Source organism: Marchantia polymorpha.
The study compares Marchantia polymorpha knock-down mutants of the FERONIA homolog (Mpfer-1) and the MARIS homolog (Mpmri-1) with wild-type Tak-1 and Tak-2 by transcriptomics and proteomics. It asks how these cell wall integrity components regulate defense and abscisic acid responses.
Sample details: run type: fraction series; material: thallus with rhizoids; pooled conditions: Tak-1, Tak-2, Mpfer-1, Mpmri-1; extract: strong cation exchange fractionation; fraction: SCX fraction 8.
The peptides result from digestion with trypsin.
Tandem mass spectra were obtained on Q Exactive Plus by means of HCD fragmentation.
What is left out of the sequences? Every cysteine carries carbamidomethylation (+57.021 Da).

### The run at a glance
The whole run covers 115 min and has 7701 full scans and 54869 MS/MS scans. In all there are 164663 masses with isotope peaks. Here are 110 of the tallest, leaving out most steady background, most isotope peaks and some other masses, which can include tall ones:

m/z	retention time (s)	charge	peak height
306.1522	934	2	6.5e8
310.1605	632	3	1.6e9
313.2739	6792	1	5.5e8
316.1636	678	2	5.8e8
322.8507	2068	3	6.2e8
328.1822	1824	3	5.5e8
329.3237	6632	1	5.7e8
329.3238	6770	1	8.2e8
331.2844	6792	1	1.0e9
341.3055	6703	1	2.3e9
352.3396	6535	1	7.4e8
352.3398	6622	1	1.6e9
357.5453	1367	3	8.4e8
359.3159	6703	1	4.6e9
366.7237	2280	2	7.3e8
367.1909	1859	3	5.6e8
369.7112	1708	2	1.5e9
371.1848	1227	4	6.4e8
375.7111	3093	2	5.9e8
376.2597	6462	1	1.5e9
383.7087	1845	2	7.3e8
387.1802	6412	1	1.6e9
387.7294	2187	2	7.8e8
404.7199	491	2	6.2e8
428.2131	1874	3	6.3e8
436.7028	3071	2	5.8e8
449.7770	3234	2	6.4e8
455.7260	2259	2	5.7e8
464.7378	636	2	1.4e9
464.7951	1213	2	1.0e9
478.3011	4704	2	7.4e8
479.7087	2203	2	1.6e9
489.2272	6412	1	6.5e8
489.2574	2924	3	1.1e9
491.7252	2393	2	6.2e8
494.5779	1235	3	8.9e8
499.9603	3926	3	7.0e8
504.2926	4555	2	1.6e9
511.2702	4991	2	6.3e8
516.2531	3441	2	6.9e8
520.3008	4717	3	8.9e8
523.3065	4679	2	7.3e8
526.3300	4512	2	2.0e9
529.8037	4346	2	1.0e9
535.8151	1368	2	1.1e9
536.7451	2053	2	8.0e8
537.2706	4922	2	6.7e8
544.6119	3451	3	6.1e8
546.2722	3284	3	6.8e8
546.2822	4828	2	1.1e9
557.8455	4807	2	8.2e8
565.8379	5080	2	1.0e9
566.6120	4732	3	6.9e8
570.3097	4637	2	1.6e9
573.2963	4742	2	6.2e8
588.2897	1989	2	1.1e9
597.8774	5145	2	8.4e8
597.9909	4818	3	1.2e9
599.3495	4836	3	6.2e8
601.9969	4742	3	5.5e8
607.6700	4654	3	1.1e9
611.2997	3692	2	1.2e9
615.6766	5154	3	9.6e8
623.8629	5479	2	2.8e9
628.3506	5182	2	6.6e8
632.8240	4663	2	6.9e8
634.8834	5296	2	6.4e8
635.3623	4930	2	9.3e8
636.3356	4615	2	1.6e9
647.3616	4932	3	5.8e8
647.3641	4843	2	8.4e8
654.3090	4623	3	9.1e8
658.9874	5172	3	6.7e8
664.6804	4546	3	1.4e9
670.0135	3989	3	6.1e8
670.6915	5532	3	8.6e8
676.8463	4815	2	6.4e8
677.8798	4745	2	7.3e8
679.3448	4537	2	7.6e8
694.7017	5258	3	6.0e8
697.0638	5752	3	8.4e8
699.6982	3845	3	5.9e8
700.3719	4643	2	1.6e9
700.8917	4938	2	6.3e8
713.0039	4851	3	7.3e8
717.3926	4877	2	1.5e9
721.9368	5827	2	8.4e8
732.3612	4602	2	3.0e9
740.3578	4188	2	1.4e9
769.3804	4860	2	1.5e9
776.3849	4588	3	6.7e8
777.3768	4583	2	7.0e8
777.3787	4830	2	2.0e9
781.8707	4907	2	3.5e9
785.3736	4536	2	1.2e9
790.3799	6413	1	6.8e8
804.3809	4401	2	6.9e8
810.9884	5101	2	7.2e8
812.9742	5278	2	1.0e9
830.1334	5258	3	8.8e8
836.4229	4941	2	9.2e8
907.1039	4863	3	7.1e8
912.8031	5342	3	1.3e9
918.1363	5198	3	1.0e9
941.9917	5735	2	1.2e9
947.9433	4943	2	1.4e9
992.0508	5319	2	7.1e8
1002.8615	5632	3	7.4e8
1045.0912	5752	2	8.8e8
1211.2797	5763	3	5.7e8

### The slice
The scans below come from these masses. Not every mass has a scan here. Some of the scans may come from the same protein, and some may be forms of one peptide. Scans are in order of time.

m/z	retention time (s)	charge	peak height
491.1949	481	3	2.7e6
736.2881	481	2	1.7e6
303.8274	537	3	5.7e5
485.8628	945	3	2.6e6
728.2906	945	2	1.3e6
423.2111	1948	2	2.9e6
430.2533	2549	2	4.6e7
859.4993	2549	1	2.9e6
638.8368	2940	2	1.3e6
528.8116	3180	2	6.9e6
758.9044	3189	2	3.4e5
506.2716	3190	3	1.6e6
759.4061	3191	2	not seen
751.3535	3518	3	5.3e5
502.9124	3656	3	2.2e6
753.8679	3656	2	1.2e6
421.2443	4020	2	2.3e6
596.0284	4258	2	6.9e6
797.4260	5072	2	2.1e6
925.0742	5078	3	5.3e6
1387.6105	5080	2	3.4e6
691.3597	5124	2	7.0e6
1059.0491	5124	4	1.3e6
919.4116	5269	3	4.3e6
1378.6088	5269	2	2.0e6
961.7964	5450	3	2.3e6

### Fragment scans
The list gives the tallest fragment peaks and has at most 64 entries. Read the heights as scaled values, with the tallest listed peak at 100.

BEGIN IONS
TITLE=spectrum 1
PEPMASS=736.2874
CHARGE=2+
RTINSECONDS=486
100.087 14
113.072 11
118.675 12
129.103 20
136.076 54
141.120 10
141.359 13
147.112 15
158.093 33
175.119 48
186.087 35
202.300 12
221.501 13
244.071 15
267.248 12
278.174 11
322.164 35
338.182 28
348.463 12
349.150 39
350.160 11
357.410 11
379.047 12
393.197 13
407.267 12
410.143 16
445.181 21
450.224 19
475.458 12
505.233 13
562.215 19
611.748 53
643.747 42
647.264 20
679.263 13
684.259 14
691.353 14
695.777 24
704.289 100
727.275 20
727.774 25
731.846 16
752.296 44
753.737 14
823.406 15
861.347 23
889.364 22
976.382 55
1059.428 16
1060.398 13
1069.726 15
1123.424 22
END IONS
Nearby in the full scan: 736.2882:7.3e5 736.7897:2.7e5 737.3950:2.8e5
Matched peaks:
y1 +R: 175.119
y4 +TND: 505.233
y6 +SC: 752.296
y7 +H: 889.364
y7++: 445.181
y8 +S: 976.382
y9 +M(ox): 1123.424
y9++: 562.215
y10++ +Y: 643.747
y11++ +A: 679.263
b2 +NA: 186.087
b3 +Y: 349.150
y9-CH4SO: 1059.428
y10-CH4SO++: 611.748
y11-CH4SO++: 647.264
a2: 158.093
p-CH4SO++: 704.289
p-H2O++: 727.275
p-NH3++: 727.774
immonium Y: 136.076
Leading candidate: NAYM(ox)SHSCTNDR
Confidence: 0.99
From: glucan 1,3-beta-glucosidase (MARPO_0075s0023, A0A2R6WM16)

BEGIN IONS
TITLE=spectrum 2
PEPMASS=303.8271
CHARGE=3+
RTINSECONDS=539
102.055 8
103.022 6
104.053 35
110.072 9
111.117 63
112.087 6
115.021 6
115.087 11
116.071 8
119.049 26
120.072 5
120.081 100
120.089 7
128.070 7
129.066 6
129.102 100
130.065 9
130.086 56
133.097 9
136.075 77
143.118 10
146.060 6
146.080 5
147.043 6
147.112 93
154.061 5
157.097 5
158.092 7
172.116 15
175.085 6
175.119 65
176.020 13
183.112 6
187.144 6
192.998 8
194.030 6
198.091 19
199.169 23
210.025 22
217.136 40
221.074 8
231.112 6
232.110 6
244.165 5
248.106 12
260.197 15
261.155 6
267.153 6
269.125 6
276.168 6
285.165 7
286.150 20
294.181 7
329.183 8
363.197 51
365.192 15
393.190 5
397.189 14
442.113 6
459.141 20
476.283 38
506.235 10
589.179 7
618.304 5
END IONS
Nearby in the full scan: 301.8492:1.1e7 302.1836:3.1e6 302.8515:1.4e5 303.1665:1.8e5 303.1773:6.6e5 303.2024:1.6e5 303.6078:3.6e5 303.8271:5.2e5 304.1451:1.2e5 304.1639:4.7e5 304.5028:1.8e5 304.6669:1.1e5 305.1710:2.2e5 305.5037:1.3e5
Matched peaks: none made
Leading candidate: no confident match

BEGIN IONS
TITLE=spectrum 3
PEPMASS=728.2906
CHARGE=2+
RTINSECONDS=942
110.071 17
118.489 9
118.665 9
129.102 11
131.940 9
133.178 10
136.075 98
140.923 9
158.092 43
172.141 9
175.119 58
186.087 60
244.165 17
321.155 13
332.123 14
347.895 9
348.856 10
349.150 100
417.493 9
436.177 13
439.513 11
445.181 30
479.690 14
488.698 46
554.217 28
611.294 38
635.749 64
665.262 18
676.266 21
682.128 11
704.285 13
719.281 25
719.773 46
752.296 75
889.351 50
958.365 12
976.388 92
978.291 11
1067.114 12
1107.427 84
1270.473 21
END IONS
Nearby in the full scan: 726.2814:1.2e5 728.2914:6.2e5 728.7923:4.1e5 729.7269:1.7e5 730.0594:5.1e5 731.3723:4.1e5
Relative to scan 1, this peptide measures about 15.99 Da lighter. Shared peaks include scan 1's b2, b3, y1, y6, y7, y7++ and y8. Moved by the same mass, divided by the ion's charge: that scan's y9 to 1107.427, y9++ to 554.217, y10++ to 635.749.
Matched peaks:
y1 +R: 175.119
y5: 665.262
y6 +S: 752.296
y7 +H: 889.351
y7++: 445.181
y8 +S: 976.388
y8++: 488.698
y9 +M: 1107.427
y9++: 554.217
y10++ +Y: 635.749
b2 +NA: 186.087
b3 +Y: 349.150
b6 +MSH: 704.285
y7-H2O++: 436.177
y8-H2O++: 479.690
b3-NH3: 332.123
a2: 158.092
a3: 321.155
p-H2O++: 719.281
p-NH3++: 719.773
immonium H: 110.071
immonium Y: 136.075
Leading candidate: NAYMSHSCTNDR
Confidence: 0.99
From: glucan 1,3-beta-glucosidase (MARPO_0075s0023, A0A2R6WM16)

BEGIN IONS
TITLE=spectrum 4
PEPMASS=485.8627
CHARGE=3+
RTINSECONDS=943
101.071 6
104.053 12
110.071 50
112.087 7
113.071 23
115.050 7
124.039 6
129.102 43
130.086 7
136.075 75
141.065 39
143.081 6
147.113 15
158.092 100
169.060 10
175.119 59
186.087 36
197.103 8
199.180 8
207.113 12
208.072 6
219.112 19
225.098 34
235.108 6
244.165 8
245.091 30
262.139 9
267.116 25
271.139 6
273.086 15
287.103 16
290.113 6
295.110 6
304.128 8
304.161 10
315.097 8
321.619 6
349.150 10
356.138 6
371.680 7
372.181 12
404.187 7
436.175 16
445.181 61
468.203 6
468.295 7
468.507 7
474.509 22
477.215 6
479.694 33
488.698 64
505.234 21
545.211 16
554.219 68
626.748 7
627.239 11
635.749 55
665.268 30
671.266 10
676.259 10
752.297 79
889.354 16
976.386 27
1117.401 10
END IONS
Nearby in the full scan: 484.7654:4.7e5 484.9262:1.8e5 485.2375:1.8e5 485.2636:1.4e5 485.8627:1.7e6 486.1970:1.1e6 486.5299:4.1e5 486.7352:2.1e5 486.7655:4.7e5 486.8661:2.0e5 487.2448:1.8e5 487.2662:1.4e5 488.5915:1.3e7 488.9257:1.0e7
The same neutral mass as scan 3, at another charge and at about the same time. Recurring here: scan 3's y5, y6, y7, y7++, y8, y8++, y9++ and y10++.
Matched peaks:
y1 +R: 175.119
y3 +ND: 404.187
y4 +T: 505.234
y5 +C: 665.268
y6 +S: 752.297
y7 +H: 889.354
y7++: 445.181
y8 +S: 976.386
y8++: 488.698
y9++ +M: 554.219
y10++ +Y: 635.749
y11++ +A: 671.266
b2 +NA: 186.087
b3 +Y: 349.150
y7-H2O++: 436.175
y8-H2O++: 479.694
y9-H2O++: 545.211
y10-H2O++: 626.748
y10-NH3++: 627.239
b2-NH3: 169.060
a2: 158.092
int(SH-CO): 197.103
int(AY-CO): 207.113
int(SH): 225.098
int(AY): 235.108
int(YM-CO): 267.116
int(YM): 295.110
int(MSH): 356.138
immonium M: 104.053
immonium H: 110.071
immonium R-NH3: 112.087
immonium Y: 136.075
Leading candidate: NAYMSHSCTNDR
Confidence: 0.99
From: glucan 1,3-beta-glucosidase (MARPO_0075s0023, A0A2R6WM16)

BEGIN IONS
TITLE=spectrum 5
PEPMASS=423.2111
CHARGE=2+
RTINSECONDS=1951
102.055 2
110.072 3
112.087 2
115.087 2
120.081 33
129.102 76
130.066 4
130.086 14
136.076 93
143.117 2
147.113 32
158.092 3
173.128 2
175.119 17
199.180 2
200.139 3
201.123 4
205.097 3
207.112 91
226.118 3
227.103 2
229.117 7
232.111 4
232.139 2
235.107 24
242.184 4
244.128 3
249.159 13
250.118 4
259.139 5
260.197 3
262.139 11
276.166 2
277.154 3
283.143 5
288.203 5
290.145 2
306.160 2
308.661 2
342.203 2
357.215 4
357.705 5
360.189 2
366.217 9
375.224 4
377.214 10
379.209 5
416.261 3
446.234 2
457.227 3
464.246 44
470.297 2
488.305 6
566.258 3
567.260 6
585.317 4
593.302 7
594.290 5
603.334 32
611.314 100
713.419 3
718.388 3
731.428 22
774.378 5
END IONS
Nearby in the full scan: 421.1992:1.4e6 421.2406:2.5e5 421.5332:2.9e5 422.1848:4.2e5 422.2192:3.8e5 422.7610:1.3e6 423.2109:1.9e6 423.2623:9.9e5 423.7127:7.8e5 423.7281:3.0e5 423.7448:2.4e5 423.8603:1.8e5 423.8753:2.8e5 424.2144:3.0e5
Matched peaks:
y1 +R: 175.119
y2 +T: 276.166
y3 +T: 377.214
y4 +S: 464.246
y5 +F: 611.314
y5++: 306.160
y6 +Y: 774.378
b2 +AY: 235.107
y1-NH3: 158.092
y2-NH3: 259.139
y3-NH3: 360.189
y4-H2O: 446.234
y5-H2O: 593.302
y5-NH3: 594.290
a2: 207.112
immonium R-NH3: 112.087
immonium F: 120.081
immonium Y: 136.076
Leading candidate: AYFSTTR
Confidence: 0.99
From: PITH domain-containing protein (Mp_5g06260, A0AAF6BFI5)

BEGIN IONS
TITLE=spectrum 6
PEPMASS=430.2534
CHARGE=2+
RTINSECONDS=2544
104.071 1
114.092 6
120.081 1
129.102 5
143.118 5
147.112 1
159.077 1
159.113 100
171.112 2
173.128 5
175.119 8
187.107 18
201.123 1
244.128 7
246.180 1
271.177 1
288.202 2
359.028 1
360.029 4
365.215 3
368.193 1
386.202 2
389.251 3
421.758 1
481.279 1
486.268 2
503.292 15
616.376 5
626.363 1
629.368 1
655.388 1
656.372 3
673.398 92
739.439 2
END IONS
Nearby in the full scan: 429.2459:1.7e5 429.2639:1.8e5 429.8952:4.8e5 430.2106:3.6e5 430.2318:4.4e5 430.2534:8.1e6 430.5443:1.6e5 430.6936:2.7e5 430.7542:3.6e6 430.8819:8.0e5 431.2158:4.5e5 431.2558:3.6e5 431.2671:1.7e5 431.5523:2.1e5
Matched peaks:
y1 +R: 175.119
y2 +I: 288.202
y3 +T: 389.251
y4 +N: 503.292
y5 +L: 616.376
y6 +G: 673.398
b2 +SV: 187.107
b3 +G: 244.128
y2-NH3: 271.177
y4-NH3: 486.268
y6-H2O: 655.388
y6-NH3: 656.372
a2: 159.113
int(GL-CO): 143.118
int(GL): 171.112
int(GLNT): 386.202
Leading candidate: SVGLNTIR
Confidence: 0.99
From: glucan 1,3-beta-glucosidase (MARPO_0075s0023, A0A2R6WM16)

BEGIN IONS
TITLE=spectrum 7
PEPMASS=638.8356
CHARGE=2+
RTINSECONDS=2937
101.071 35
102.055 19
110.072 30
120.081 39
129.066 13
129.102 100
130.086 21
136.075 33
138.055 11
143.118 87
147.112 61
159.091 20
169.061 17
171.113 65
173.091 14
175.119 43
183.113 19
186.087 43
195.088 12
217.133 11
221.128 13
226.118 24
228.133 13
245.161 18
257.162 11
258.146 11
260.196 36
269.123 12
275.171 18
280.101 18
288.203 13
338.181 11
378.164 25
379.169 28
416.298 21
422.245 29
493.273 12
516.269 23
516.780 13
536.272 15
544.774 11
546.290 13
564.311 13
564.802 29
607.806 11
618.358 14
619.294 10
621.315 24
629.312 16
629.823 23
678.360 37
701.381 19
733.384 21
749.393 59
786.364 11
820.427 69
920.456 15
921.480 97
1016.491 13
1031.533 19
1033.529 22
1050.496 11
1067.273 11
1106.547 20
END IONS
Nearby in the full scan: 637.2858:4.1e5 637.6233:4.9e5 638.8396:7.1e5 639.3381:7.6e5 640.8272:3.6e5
Matched peaks:
y1 +K: 147.112
y2 +Q: 275.171
y3 +F: 422.245
y4 +A: 493.273
y5 +A: 564.311
y6 +N: 678.360
y7 +A: 749.393
y8 +A: 820.427
y9 +T: 921.480
y11 +GQ: 1106.547
b2 +GL: 171.113
b3 +G: 228.133
y1-H2O: 129.102
y1-NH3: 130.086
y2-H2O: 257.162
y2-NH3: 258.146
y10-H2O: 1031.533
y10-H2O++: 516.269
y11-H2O++: 544.774
b4-H2O: 338.181
a2: 143.118
p-H2O++: 629.823
int(TA): 173.091
int(GQ): 186.087
immonium Q: 101.071
immonium F: 120.081
Leading candidate: GLGQTAANAAFQK
Confidence: 0.99
From: glucan 1,3-beta-glucosidase (MARPO_0075s0023, A0A2R6WM16)

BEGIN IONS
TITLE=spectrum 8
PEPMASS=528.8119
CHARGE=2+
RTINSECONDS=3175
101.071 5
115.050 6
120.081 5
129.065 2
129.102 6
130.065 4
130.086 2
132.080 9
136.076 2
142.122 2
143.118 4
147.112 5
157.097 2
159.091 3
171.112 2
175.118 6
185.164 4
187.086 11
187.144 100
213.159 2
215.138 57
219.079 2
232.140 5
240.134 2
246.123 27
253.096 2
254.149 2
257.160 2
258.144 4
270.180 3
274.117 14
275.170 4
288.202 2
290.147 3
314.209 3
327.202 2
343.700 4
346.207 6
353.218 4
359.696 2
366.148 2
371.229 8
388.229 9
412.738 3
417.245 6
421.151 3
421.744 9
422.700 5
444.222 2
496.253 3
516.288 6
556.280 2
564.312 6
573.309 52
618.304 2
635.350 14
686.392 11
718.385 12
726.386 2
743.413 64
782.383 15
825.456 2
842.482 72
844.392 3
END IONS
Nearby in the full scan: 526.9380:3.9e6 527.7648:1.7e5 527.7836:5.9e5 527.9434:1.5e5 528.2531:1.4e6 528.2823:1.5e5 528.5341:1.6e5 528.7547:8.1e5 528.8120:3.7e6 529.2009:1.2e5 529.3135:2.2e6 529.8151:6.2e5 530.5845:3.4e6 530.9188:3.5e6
Matched peaks:
y1 +R: 175.118
y2 +G: 232.140
y4 +GV: 388.229
y5 +Q: 516.288
y6 +G: 573.309
y7 +I: 686.392
y7++: 343.700
y8 +G: 743.413
y9 +V: 842.482
y9++: 421.744
b2 +TI: 215.138
b3 +V: 314.209
b4 +G: 371.229
y6-NH3: 556.280
y8-NH3: 726.386
y9-NH3: 825.456
b4-H2O: 353.218
a2: 187.144
int(VG-CO): 129.102
int(GI-CO): 143.118
int(VG): 157.097
int(GI): 171.112
int(IV-CO): 185.164
int(IV): 213.159
int(IVG): 270.180
int(VGIG): 327.202
immonium Q: 101.071
Leading candidate: TIVGIGQGVGR
Confidence: 0.99
From: PITH domain-containing protein (Mp_5g06260, A0AAF6BFI5)
Likely co-fragmented peptide: SWM(ox)AFAAQK [z=2] - y1 147.112, b2 274.117, y2 275.170, y3 346.207, y4 417.245, b3 421.151, y5 564.312, y6 635.350, y7 782.383

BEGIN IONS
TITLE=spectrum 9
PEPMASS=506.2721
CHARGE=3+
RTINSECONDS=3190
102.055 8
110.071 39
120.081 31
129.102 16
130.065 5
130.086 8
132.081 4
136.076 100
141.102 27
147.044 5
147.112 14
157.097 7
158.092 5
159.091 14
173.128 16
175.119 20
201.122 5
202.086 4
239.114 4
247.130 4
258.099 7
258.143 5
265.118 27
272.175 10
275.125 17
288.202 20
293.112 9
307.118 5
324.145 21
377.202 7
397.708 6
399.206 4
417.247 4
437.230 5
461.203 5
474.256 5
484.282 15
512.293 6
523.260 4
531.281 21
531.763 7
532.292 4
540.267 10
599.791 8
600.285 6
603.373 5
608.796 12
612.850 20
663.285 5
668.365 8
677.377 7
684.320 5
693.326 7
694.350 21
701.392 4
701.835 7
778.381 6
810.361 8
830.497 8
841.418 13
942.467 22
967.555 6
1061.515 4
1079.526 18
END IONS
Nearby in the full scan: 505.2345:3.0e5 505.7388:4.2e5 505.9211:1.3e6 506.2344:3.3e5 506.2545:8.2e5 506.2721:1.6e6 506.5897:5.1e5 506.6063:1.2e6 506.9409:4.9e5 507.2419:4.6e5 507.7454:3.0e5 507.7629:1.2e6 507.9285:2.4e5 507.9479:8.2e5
Matched peaks:
y1 +K: 147.112
y3 +TE: 377.202
y5 +LL: 603.373
y7 +QV: 830.497
y8 +H: 967.555
y8++: 484.282
y11++ +SAV: 612.850
y12++ +E: 677.377
b2 +YE: 293.112
y1-H2O: 129.102
y1-NH3: 130.086
y2-H2O: 258.143
y12-H2O++: 668.365
a2: 265.118
immonium E: 102.055
immonium H: 110.071
immonium Y: 136.076
Leading candidate: YESAVHQVLLTEK
Confidence: 0.99
From: Fe2OG dioxygenase domain-containing protein (AXG93_2446s1220, A0A176W6M5)

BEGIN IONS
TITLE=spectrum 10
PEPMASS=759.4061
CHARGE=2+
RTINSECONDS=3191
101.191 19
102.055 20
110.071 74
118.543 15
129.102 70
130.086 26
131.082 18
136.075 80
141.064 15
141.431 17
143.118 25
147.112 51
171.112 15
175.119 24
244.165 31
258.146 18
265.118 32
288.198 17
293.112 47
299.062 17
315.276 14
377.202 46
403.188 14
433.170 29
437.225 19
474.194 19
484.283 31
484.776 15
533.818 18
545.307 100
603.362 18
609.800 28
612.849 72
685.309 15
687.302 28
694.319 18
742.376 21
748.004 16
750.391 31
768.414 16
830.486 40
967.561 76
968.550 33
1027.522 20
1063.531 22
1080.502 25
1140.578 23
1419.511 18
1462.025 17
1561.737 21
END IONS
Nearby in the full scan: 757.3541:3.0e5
Matched peaks:
y1 +K: 147.112
y3 +TE: 377.202
y5 +LL: 603.362
y7 +QV: 830.486
y8 +H: 967.561
y8++: 484.283
y9++ +V: 533.818
y11++ +SA: 612.849
b2 +YE: 293.112
b6: 687.302
b9 +QVL: 1027.522
y1-H2O: 129.102
y1-NH3: 130.086
y2-H2O: 258.146
b4-H2O: 433.170
a2: 265.118
p-NH3++: 750.391
int(AV-CO): 143.118
int(AV): 171.112
immonium E: 102.055
immonium H: 110.071
immonium Y: 136.075
Leading candidate: YESAVHQVLLTEK selected as M+1
Confidence: 0.99
From: Fe2OG dioxygenase domain-containing protein (AXG93_2446s1220, A0A176W6M5)

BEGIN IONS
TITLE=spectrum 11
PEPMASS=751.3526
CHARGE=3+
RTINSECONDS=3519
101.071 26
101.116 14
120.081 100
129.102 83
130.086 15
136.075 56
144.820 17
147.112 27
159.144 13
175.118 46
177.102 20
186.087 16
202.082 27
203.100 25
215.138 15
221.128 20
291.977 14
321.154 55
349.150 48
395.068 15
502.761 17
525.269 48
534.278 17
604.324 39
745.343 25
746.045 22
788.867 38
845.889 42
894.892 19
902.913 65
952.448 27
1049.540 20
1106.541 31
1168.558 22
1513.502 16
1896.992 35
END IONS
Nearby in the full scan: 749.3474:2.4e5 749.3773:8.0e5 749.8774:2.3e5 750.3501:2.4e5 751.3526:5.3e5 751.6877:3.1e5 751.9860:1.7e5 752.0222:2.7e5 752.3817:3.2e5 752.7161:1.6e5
Matched peaks:
y1 +K: 147.112
y6: 604.324
y11: 1168.558
y15++: 788.867
y16++ +N: 845.889
y17++ +N: 902.913
y18++ +V: 952.448
b3 +SGG: 202.082
b4 +F: 349.150
y1-H2O: 129.102
y1-NH3: 130.086
a4: 321.154
p-H2O+++: 745.343
immonium F: 120.081
immonium Y: 136.075
Leading candidate: SGGFVNNSYSADSAYKGESIAK
Confidence: 0.90
From: Inositol polyphosphate-related phosphatase domain-containing protein (Mp_3g07380, A0AAF6AYC0)

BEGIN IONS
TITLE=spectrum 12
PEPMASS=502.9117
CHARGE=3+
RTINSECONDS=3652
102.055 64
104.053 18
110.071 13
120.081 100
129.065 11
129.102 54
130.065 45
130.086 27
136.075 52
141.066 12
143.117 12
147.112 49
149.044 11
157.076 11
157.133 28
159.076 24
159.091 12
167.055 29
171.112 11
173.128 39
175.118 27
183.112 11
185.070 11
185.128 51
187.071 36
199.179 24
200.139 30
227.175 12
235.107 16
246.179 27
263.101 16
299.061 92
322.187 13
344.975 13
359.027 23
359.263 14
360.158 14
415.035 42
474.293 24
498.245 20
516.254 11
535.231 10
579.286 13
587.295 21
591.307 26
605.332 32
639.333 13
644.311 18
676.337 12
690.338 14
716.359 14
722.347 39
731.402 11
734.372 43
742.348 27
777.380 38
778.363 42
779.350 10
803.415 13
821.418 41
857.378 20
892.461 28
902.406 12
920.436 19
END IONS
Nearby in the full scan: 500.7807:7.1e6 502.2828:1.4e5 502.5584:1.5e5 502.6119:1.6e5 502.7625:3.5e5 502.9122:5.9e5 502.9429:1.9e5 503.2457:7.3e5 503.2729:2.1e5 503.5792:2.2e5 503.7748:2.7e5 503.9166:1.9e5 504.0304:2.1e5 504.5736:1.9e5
Matched peaks:
y1 +K: 147.112
y2 +V: 246.179
y3 +L: 359.263
y4 +D: 474.293
y5 +M: 605.332
y6 +E: 734.372
y8 +GE: 920.436
b4: 516.254
b5 +A: 587.295
b6 +G: 644.311
b8 +EE: 902.406
y1-H2O: 129.102
y1-NH3: 130.086
y6-H2O: 716.359
b4-H2O: 498.245
int(MDL): 360.158
immonium E: 102.055
immonium M: 104.053
immonium W: 159.091
Leading candidate: KNWSAGEEMDLVK
Confidence: 0.99
From: Glabrous enhancer-binding protein-like DBD domain-containing protein (AXG93_203s1220, A0A176VIK9)

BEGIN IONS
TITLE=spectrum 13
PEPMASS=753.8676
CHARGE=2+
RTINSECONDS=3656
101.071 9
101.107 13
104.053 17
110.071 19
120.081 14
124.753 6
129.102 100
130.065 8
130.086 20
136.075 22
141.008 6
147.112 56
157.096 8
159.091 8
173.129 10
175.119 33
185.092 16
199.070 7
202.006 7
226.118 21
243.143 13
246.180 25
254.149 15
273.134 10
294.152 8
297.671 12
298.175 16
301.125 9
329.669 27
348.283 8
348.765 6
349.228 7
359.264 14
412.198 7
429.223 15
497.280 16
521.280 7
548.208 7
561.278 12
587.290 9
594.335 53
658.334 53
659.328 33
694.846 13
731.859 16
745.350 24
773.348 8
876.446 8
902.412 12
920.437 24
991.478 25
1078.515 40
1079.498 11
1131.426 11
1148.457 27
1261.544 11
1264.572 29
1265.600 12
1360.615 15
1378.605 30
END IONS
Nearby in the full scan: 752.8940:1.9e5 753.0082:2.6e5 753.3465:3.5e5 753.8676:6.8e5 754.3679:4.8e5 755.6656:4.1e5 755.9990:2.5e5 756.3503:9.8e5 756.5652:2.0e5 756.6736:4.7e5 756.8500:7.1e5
Same neutral mass as scan 12, in a different charge state and at about the same time. Shared peaks include that scan's b5, b8, y1, y2, y3 and y8.
Matched peaks:
y1 +K: 147.112
y2 +V: 246.180
y3 +L: 359.264
y8: 920.437
y9 +A: 991.478
y10 +S: 1078.515
y11 +W: 1264.572
y12 +N: 1378.605
b2 +KN: 243.143
b3 +W: 429.223
b5 +SA: 587.290
b7 +GE: 773.348
b8 +E: 902.412
b10 +MD: 1148.457
b11 +L: 1261.544
b12 +V: 1360.615
y1-H2O: 129.102
y1-NH3: 130.086
b2-NH3: 226.118
b3-NH3: 412.198
b10-NH3: 1131.426
a1: 101.107
p-NH3++: 745.350
immonium M: 104.053
immonium W: 159.091
Leading candidate: KNWSAGEEMDLVK
Confidence: 0.99
From: Glabrous enhancer-binding protein-like DBD domain-containing protein (AXG93_203s1220, A0A176VIK9)

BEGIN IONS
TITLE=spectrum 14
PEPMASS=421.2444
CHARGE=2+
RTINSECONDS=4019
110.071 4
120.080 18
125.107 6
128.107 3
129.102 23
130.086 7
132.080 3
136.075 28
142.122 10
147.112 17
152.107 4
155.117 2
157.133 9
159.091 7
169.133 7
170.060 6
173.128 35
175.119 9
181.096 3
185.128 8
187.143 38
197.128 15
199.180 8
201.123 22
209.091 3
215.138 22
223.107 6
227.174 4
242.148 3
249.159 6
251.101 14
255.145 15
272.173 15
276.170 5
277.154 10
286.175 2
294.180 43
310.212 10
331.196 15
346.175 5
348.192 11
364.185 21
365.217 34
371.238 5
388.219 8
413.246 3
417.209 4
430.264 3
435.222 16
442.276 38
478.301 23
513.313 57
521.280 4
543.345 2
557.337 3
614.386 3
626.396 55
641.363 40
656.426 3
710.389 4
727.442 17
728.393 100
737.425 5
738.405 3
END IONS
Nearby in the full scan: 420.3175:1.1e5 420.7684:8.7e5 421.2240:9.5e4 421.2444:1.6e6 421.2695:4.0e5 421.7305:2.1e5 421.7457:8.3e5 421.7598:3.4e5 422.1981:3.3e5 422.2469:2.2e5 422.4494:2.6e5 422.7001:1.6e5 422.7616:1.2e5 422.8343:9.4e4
Matched peaks:
y1 +K: 147.112
y2 +F: 294.180
y3 +A: 365.217
y4 +L: 478.301
y5 +Y: 641.363
y6 +S: 728.393
b2 +IS: 201.123
b3 +Y: 364.185
y1-H2O: 129.102
y1-NH3: 130.086
y2-H2O: 276.170
y2-NH3: 277.154
y3-NH3: 348.192
y6-H2O: 710.389
b3-H2O: 346.175
a2: 173.128
int(LA-CO): 157.133
int(LA): 185.128
int(SY-CO): 223.107
int(SY): 251.101
int(SYLA): 435.222
immonium F: 120.080
immonium Y: 136.075
Leading candidate: ISYLAFK
Confidence: 0.99
From: PITH domain-containing protein (Mp_5g06260, A0AAF6BFI5)
Likely co-fragmented peptide: LTLAGLPR [z=2] - y1 175.119, b2 215.138, y2 272.173, y4 442.276, y5 513.313, y6 626.396, y7 727.442

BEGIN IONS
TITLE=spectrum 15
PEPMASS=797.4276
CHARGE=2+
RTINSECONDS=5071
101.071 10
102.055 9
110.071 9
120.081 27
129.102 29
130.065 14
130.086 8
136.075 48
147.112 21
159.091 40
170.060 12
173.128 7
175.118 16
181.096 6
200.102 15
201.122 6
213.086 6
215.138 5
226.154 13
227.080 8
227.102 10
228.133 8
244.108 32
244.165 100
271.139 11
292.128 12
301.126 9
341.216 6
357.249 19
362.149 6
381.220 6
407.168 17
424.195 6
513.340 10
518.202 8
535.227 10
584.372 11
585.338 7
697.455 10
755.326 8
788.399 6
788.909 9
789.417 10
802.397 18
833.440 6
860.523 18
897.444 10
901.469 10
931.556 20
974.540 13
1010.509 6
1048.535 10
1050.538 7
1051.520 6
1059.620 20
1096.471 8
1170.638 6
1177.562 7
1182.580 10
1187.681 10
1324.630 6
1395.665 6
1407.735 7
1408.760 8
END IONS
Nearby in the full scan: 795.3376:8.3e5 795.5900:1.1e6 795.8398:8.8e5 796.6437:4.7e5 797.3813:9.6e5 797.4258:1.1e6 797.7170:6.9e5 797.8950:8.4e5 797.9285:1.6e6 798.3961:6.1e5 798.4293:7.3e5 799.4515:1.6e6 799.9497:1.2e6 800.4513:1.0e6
Matched peaks:
y1 +K: 147.112
y2 +P: 244.165
y3 +I: 357.249
y5 +GV: 513.340
y6 +A: 584.372
y7 +L: 697.455
y8 +Y: 860.523
y9 +A: 931.556
y10 +Q: 1059.620
y11 +Q: 1187.681
y13 +GY: 1407.735
b2 +WG: 244.108
b3 +Y: 407.168
b4 +Q: 535.227
y1-H2O: 129.102
y1-NH3: 130.086
y2-H2O: 226.154
y11-NH3: 1170.638
b4-NH3: 518.202
p-NH3++: 788.909
int(AGV): 228.133
int(YQ): 292.128
int(LAGV): 341.216
immonium Q: 101.071
immonium Y: 136.075
immonium W: 159.091
p-NH3++ isotope: 789.417
Leading candidate: WGYQQAYLAGVIPK
Confidence: 0.99
From: glucan 1,3-beta-glucosidase (MARPO_0075s0023, A0A2R6WM16)
Likely co-fragmented peptide: AQAFEFVGELEQAR [z=2] - y1 175.118, b2 200.102, b3 271.139, y7 802.397, y8 901.469, y9 1048.535

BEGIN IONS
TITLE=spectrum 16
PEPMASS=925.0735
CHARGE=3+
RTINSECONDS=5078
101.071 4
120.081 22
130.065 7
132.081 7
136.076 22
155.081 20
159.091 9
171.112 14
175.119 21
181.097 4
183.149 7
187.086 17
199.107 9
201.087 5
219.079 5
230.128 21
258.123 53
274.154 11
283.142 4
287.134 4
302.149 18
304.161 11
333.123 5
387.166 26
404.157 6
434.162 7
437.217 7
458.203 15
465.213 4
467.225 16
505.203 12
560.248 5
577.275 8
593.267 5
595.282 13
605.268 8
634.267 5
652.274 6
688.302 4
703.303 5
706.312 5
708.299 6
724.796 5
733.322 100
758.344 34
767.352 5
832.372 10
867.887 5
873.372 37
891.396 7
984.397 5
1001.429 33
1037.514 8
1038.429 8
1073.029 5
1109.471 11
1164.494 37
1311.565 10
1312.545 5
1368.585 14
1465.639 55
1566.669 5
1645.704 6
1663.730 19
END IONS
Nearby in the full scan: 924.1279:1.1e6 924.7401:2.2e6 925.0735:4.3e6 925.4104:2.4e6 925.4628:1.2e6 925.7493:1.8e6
Matched peaks:
y1 +R: 175.119
y2 +E: 304.161
y3 +Y: 467.225
y4 +Q: 595.282
y5 +Y: 758.344
y6 +D: 873.372
y7 +Q: 1001.429
y8 +Y: 1164.494
y9 +F: 1311.565
y10 +G: 1368.585
y11 +P: 1465.639
y11++: 733.322
y12 +T: 1566.669
y13 +P: 1663.730
y13++: 832.372
y14++ +A: 867.887
b2 +AW: 258.123
b3 +E: 387.166
b4 +A: 458.203
b5 +F: 605.268
b6 +T: 706.312
b8 +GQ: 891.396
b9 +M(ox): 1038.429
b10 +A: 1109.471
y2-NH3: 287.134
y4-H2O: 577.275
y7-NH3: 984.397
b6-H2O: 688.302
a2: 230.128
int(PG): 155.081
int(PT-CO): 171.112
int(PT-H2O): 181.097
int(PT): 199.107
int(EA): 201.087
int(M(ox)A): 219.079
int(PGF): 302.149
int(GQM(ox)): 333.123
int(GQM(ox)A): 404.157
int(PGFY): 465.213
int(PGFYQ): 593.267
int(PGFYQD): 708.299
immonium Q: 101.071
immonium F: 120.081
immonium Y: 136.076
immonium W: 159.091
Leading candidate: AWEAFTGQM(ox)APTPGFYQDYQYER selected as M+1
Confidence: 0.99
From: glucan 1,3-beta-glucosidase (MARPO_0075s0023, A0A2R6WM16)

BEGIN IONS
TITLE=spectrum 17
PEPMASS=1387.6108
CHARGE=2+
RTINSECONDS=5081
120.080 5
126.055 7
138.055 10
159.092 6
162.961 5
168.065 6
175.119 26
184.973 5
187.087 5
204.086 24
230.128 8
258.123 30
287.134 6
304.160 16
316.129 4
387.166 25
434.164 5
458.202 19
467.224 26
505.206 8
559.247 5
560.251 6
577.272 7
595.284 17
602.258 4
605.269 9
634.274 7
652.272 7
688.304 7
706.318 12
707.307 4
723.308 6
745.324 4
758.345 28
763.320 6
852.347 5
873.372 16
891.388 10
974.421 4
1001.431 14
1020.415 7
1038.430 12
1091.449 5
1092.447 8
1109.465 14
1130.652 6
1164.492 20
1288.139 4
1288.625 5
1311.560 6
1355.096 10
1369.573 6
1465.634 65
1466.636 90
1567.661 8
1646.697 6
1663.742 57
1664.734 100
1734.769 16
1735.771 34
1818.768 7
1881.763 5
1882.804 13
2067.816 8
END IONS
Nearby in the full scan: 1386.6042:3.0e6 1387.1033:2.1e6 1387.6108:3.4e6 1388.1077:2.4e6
Matched peaks:
y1 +R: 175.119
y2 +E: 304.160
y3 +Y: 467.224
y4 +Q: 595.284
y5 +Y: 758.345
y6 +D: 873.372
y7 +Q: 1001.431
y8 +Y: 1164.492
y9 +F: 1311.560
y11 +PG: 1465.634
y13 +PT: 1663.742
y14 +A: 1734.769
b2 +AW: 258.123
b3 +E: 387.166
b4 +A: 458.202
b5 +F: 605.269
b6 +T: 706.318
b9 +GQM(ox): 1038.430
b10 +A: 1109.465
y2-NH3: 287.134
y4-H2O: 577.272
y13-NH3: 1646.697
b6-H2O: 688.304
b7-H2O: 745.324
b9-H2O: 1020.415
b10-H2O: 1091.449
b10-NH3: 1092.447
b17-NH3: 1882.804
a2: 230.128
int(WE): 316.129
immonium F: 120.080
immonium W: 159.092
y11 isotope: 1466.636
y13 isotope: 1664.734
y14 isotope: 1735.771
Leading candidate: AWEAFTGQM(ox)APTPGFYQDYQYER selected as M+2
Confidence: 0.99
From: glucan 1,3-beta-glucosidase (MARPO_0075s0023, A0A2R6WM16)

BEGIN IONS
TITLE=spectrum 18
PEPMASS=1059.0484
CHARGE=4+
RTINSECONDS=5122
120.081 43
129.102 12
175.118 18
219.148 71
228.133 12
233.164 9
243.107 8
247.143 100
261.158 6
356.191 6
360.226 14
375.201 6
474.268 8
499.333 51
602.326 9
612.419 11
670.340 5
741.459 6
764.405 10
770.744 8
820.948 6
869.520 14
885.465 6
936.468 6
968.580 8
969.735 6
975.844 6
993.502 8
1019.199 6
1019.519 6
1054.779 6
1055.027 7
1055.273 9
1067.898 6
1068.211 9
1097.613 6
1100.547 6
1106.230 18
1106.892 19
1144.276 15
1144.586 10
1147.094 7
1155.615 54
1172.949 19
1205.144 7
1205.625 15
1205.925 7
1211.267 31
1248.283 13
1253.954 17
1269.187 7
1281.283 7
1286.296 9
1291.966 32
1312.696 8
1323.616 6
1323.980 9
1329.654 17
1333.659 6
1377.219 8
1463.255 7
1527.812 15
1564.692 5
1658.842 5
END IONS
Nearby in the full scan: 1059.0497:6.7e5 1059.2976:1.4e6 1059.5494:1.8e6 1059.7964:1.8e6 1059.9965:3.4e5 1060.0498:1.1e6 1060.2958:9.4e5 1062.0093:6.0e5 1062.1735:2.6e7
Matched peaks:
y1 +R: 175.118
y4 +PVK: 499.333
y5 +I: 612.419
y6 +E: 741.459
y7 +Q: 869.520
y8 +V: 968.580
y9 +E: 1097.613
y11 +TN: 1312.696
y13 +SQ: 1527.812
y13++: 764.405
y14++ +I: 820.948
y15++ +E: 885.465
y20++: 1155.615
y20+++: 770.744
y21++ +V: 1205.144
y22++ +K: 1269.187
y24++ +SE: 1377.219
y26++ +TA: 1463.255
y26+++: 975.844
y28+++ +FE: 1067.898
y29++ +D: 1658.842
y29+++: 1106.230
y31+++ +SI: 1172.949
y32+++ +D: 1211.267
y33+++ +Q: 1253.954
y34+++ +N: 1291.966
y35+++ +L: 1329.654
b2 +VF: 247.143
b3 +L: 360.226
b4 +N: 474.268
b5 +Q: 602.326
y20-NH3++: 1147.094
a2: 219.148
p-NH3++++: 1054.779
int(LN): 228.133
int(FL-CO): 233.164
int(NQ): 243.107
int(FL): 261.158
int(LNQ): 356.191
int(FLN): 375.201
int(PTQTLE): 670.340
immonium F: 120.081
p-NH3++++ isotope: 1055.027
p-NH3++++ 2nd isotope: 1055.273
Leading candidate: VFLNQDSIDFETASEKVPTQTLEISQTNEVQEIPVKR
Confidence: 0.99
From: PITH domain-containing protein (Mp_5g06260, A0AAF6BFI5)

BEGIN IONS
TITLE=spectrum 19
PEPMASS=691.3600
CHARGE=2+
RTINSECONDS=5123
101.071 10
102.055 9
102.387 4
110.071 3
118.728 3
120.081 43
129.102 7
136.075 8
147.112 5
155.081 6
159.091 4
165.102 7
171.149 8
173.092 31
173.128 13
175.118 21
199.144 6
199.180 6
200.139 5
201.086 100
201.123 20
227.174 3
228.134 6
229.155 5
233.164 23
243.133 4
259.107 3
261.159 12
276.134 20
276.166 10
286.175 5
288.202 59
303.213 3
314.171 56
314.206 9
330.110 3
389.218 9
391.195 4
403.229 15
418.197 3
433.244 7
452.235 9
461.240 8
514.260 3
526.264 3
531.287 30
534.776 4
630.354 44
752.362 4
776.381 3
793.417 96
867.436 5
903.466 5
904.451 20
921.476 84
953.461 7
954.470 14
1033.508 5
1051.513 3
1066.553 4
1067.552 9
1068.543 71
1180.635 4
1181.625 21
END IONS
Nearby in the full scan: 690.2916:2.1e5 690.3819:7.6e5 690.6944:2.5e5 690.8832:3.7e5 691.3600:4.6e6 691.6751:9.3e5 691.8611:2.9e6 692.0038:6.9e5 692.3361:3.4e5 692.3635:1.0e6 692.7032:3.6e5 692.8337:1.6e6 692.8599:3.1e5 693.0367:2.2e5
Matched peaks:
y1 +R: 175.118
y2 +L: 288.202
y3 +D: 403.229
y4 +Q: 531.287
y5 +V: 630.354
y6 +Y: 793.417
y7 +Q: 921.476
y8 +F: 1068.543
y8++: 534.776
y9 +L: 1181.625
b2 +AE: 201.086
b3 +L: 314.171
b4 +F: 461.240
b6 +QY: 752.362
y4-NH3: 514.260
y7-H2O: 903.466
y7-NH3: 904.451
y7-H2O++: 452.235
y8-NH3: 1051.513
y8-NH3++: 526.264
a2: 173.092
a3: 286.175
a4: 433.244
int(VQ-CO): 200.139
int(VQ): 228.134
int(LF-CO): 233.164
int(EL): 243.133
int(LF): 261.159
int(FQ): 276.134
int(LFQ): 389.218
int(QYV): 391.195
immonium Q: 101.071
immonium E: 102.055
immonium F: 120.081
immonium Y: 136.075
Leading candidate: AELFQYVQDLR
Confidence: 0.99
From: Glabrous enhancer-binding protein-like DBD domain-containing protein (AXG93_203s1220, A0A176VIK9)

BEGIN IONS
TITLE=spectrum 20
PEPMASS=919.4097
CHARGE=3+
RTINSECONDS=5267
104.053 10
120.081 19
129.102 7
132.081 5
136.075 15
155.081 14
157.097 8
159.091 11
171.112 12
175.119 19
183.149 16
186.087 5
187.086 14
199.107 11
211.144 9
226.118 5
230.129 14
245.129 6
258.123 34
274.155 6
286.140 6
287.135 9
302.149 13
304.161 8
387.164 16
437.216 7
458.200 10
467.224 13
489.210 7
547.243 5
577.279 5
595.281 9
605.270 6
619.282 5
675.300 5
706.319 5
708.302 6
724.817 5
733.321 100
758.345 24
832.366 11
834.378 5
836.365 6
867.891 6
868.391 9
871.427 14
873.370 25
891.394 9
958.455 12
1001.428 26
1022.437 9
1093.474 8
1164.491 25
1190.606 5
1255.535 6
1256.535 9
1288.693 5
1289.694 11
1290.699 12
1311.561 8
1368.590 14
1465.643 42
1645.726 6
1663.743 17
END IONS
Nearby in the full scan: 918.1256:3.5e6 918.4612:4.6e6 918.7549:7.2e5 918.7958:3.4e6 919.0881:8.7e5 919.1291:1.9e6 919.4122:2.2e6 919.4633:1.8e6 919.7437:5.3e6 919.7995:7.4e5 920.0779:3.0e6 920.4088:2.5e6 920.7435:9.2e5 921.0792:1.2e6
Matched peaks:
y1 +R: 175.119
y2 +E: 304.161
y3 +Y: 467.224
y4 +Q: 595.281
y5 +Y: 758.345
y6 +D: 873.370
y7 +Q: 1001.428
y8 +Y: 1164.491
y9 +F: 1311.561
y10 +G: 1368.590
y11 +P: 1465.643
y11++: 733.321
y13 +PT: 1663.743
y13++: 832.366
y14++ +A: 867.891
b2 +AW: 258.123
b3 +E: 387.164
b4 +A: 458.200
b5 +F: 605.270
b6 +T: 706.319
b8 +GQ: 891.394
b9 +M: 1022.437
b10 +A: 1093.474
y2-NH3: 287.135
y13-H2O: 1645.726
a2: 230.129
a5: 577.279
int(PG): 155.081
int(PT-CO): 171.112
int(GQ): 186.087
int(PT): 199.107
int(PGF): 302.149
immonium M: 104.053
immonium F: 120.081
immonium Y: 136.075
immonium W: 159.091
y14++ isotope: 868.391
Leading candidate: AWEAFTGQMAPTPGFYQDYQYER
Confidence: 0.99
From: glucan 1,3-beta-glucosidase (MARPO_0075s0023, A0A2R6WM16)

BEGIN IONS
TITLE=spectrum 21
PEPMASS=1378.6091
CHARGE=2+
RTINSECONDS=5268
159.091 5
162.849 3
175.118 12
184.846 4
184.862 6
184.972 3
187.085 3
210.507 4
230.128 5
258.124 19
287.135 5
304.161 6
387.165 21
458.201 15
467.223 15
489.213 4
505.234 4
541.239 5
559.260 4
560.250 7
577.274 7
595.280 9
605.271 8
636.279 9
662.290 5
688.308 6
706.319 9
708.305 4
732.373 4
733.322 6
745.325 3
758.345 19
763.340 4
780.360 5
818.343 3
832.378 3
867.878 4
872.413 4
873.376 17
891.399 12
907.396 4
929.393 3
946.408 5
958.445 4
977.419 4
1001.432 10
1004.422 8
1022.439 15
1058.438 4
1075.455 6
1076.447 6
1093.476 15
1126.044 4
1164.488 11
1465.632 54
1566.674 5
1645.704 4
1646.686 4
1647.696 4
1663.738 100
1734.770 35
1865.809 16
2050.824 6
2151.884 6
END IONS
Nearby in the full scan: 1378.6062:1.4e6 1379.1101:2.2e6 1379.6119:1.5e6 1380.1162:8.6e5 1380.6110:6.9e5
Same neutral mass as scan 20, at another charge and at about the same time. Recurring here: that scan's y5, y6, y7, y8, y11, y11++, y13 and y13++.
Matched peaks:
y1 +R: 175.118
y2 +E: 304.161
y3 +Y: 467.223
y4 +Q: 595.280
y5 +Y: 758.345
y6 +D: 873.376
y7 +Q: 1001.432
y8 +Y: 1164.488
y11 +PGF: 1465.632
y11++: 733.322
y12 +T: 1566.674
y13 +P: 1663.738
y13++: 832.378
y14 +A: 1734.770
y15 +M: 1865.809
b2 +AW: 258.124
b3 +E: 387.165
b4 +A: 458.201
b5 +F: 605.271
b6 +T: 706.319
b7 +G: 763.340
b8 +Q: 891.399
b9 +M: 1022.439
b10 +A: 1093.476
y2-NH3: 287.135
y4-H2O: 577.274
b6-H2O: 688.308
b7-H2O: 745.325
b9-H2O: 1004.422
b10-H2O: 1075.455
b10-NH3: 1076.447
a2: 230.128
immonium W: 159.091
Leading candidate: AWEAFTGQMAPTPGFYQDYQYER
Confidence: 0.99
From: glucan 1,3-beta-glucosidase (MARPO_0075s0023, A0A2R6WM16)

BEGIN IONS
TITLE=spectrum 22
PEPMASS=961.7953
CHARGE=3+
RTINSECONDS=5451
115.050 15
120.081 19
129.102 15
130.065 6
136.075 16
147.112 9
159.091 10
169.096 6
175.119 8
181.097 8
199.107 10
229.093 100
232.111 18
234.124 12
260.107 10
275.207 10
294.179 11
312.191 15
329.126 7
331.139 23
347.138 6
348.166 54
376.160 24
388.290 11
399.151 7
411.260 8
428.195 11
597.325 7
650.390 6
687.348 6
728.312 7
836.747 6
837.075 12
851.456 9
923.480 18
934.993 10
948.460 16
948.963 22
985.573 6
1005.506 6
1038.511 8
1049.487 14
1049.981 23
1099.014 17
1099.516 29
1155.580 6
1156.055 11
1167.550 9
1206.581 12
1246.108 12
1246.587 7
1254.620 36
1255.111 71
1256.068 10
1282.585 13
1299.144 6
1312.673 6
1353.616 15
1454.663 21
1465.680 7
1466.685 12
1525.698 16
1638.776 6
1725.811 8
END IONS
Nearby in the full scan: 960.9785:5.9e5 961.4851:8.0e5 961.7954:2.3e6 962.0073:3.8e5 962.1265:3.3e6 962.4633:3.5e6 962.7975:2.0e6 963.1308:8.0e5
Matched peaks:
y1 +K: 147.112
y2 +K: 275.207
y3 +I: 388.290
y5 +FD: 650.390
y8 +GSE: 923.480
y9 +D: 1038.511
y10 +E: 1167.550
y11 +D: 1282.585
y12 +A: 1353.616
y13 +T: 1454.663
y14 +A: 1525.698
y15 +L: 1638.776
y16 +S: 1725.811
y19++ +GEW: 1049.487
y20++ +V: 1099.014
y23++ +PTI: 1254.620
b2 +GG: 115.050
b3 +N: 229.093
b4 +F: 376.160
b7 +PTI: 687.348
y1-H2O: 129.102
y23-NH3++: 1246.108
a4: 348.166
int(PT-H2O): 181.097
int(PT): 199.107
int(PTI-H2O): 294.179
int(PTI): 312.191
int(PTIV): 411.260
int(PTIVGE): 597.325
immonium F: 120.081
immonium W: 159.091
y19++ isotope: 1049.981
y20++ isotope: 1099.516
Leading candidate: GGNFPTIVGEWSLATADEDGSEFDIKK
Confidence: 0.99
From: glucan 1,3-beta-glucosidase (MARPO_0075s0023, A0A2R6WM16)

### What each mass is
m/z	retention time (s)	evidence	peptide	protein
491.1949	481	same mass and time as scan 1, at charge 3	NAYM(ox)SHSCTNDR	glucan 1,3-beta-glucosidase (A0A2R6WM16)
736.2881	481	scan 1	NAYM(ox)SHSCTNDR	glucan 1,3-beta-glucosidase (A0A2R6WM16)
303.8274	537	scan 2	unknown	-
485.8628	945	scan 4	NAYMSHSCTNDR	glucan 1,3-beta-glucosidase (A0A2R6WM16)
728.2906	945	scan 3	NAYMSHSCTNDR	glucan 1,3-beta-glucosidase (A0A2R6WM16)
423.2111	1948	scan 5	AYFSTTR	PITH domain-containing protein (A0AAF6BFI5)
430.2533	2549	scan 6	SVGLNTIR	glucan 1,3-beta-glucosidase (A0A2R6WM16)
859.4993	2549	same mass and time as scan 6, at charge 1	SVGLNTIR	glucan 1,3-beta-glucosidase (A0A2R6WM16)
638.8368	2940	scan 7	GLGQTAANAAFQK	glucan 1,3-beta-glucosidase (A0A2R6WM16)
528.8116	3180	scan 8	TIVGIGQGVGR	PITH domain-containing protein (A0AAF6BFI5)
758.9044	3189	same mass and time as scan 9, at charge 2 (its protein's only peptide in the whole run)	YESAVHQVLLTEK	Fe2OG dioxygenase domain-containing protein (A0A176W6M5) (rests on one peptide)
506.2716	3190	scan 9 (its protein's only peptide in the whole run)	YESAVHQVLLTEK	Fe2OG dioxygenase domain-containing protein (A0A176W6M5) (rests on one peptide)
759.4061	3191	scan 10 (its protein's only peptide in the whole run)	YESAVHQVLLTEK selected as M+1	Fe2OG dioxygenase domain-containing protein (A0A176W6M5) (rests on one peptide)
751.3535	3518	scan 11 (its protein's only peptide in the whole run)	SGGFVNNSYSADSAYKGESIAK	Inositol polyphosphate-related phosphatase domain-containing protein (A0AAF6AYC0) (rests on one peptide)
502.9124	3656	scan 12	KNWSAGEEMDLVK	Glabrous enhancer-binding protein-like DBD domain-containing protein (A0A176VIK9)
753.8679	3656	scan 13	KNWSAGEEMDLVK	Glabrous enhancer-binding protein-like DBD domain-containing protein (A0A176VIK9)
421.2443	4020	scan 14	ISYLAFK	PITH domain-containing protein (A0AAF6BFI5)
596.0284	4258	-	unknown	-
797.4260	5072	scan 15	WGYQQAYLAGVIPK	glucan 1,3-beta-glucosidase (A0A2R6WM16)
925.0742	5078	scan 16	AWEAFTGQM(ox)APTPGFYQDYQYER selected as M+1	glucan 1,3-beta-glucosidase (A0A2R6WM16)
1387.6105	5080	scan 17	AWEAFTGQM(ox)APTPGFYQDYQYER selected as M+2	glucan 1,3-beta-glucosidase (A0A2R6WM16)
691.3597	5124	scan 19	AELFQYVQDLR	Glabrous enhancer-binding protein-like DBD domain-containing protein (A0A176VIK9)
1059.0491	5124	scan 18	VFLNQDSIDFETASEKVPTQTLEISQTNEVQEIPVKR	PITH domain-containing protein (A0AAF6BFI5)
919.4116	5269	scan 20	AWEAFTGQMAPTPGFYQDYQYER	glucan 1,3-beta-glucosidase (A0A2R6WM16)
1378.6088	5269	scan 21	AWEAFTGQMAPTPGFYQDYQYER	glucan 1,3-beta-glucosidase (A0A2R6WM16)
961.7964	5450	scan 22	GGNFPTIVGEWSLATADEDGSEFDIKK	glucan 1,3-beta-glucosidase (A0A2R6WM16)

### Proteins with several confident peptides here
- Scans 1, 3, 4, 6, 7, 15, 16, 17, 20, 21 and 22: 6 peptides of glucan 1,3-beta-glucosidase (MARPO_0075s0023, A0A2R6WM16). These scans cover residues 50-62, 78-85, 139-161, 273-311 and 353-366 of its 380 residues.
- Scans 5, 8, 14 and 18: 4 peptides of PITH domain-containing protein (Mp_5g06260, A0AAF6BFI5). These scans cover residues 112-155, 175-181 and 207-217 of its 220 residues.
- Scans 12, 13 and 19: 2 peptides of Glabrous enhancer-binding protein-like DBD domain-containing protein (AXG93_203s1220, A0A176VIK9). These scans cover residues 176-188 and 467-477 of its 538 residues.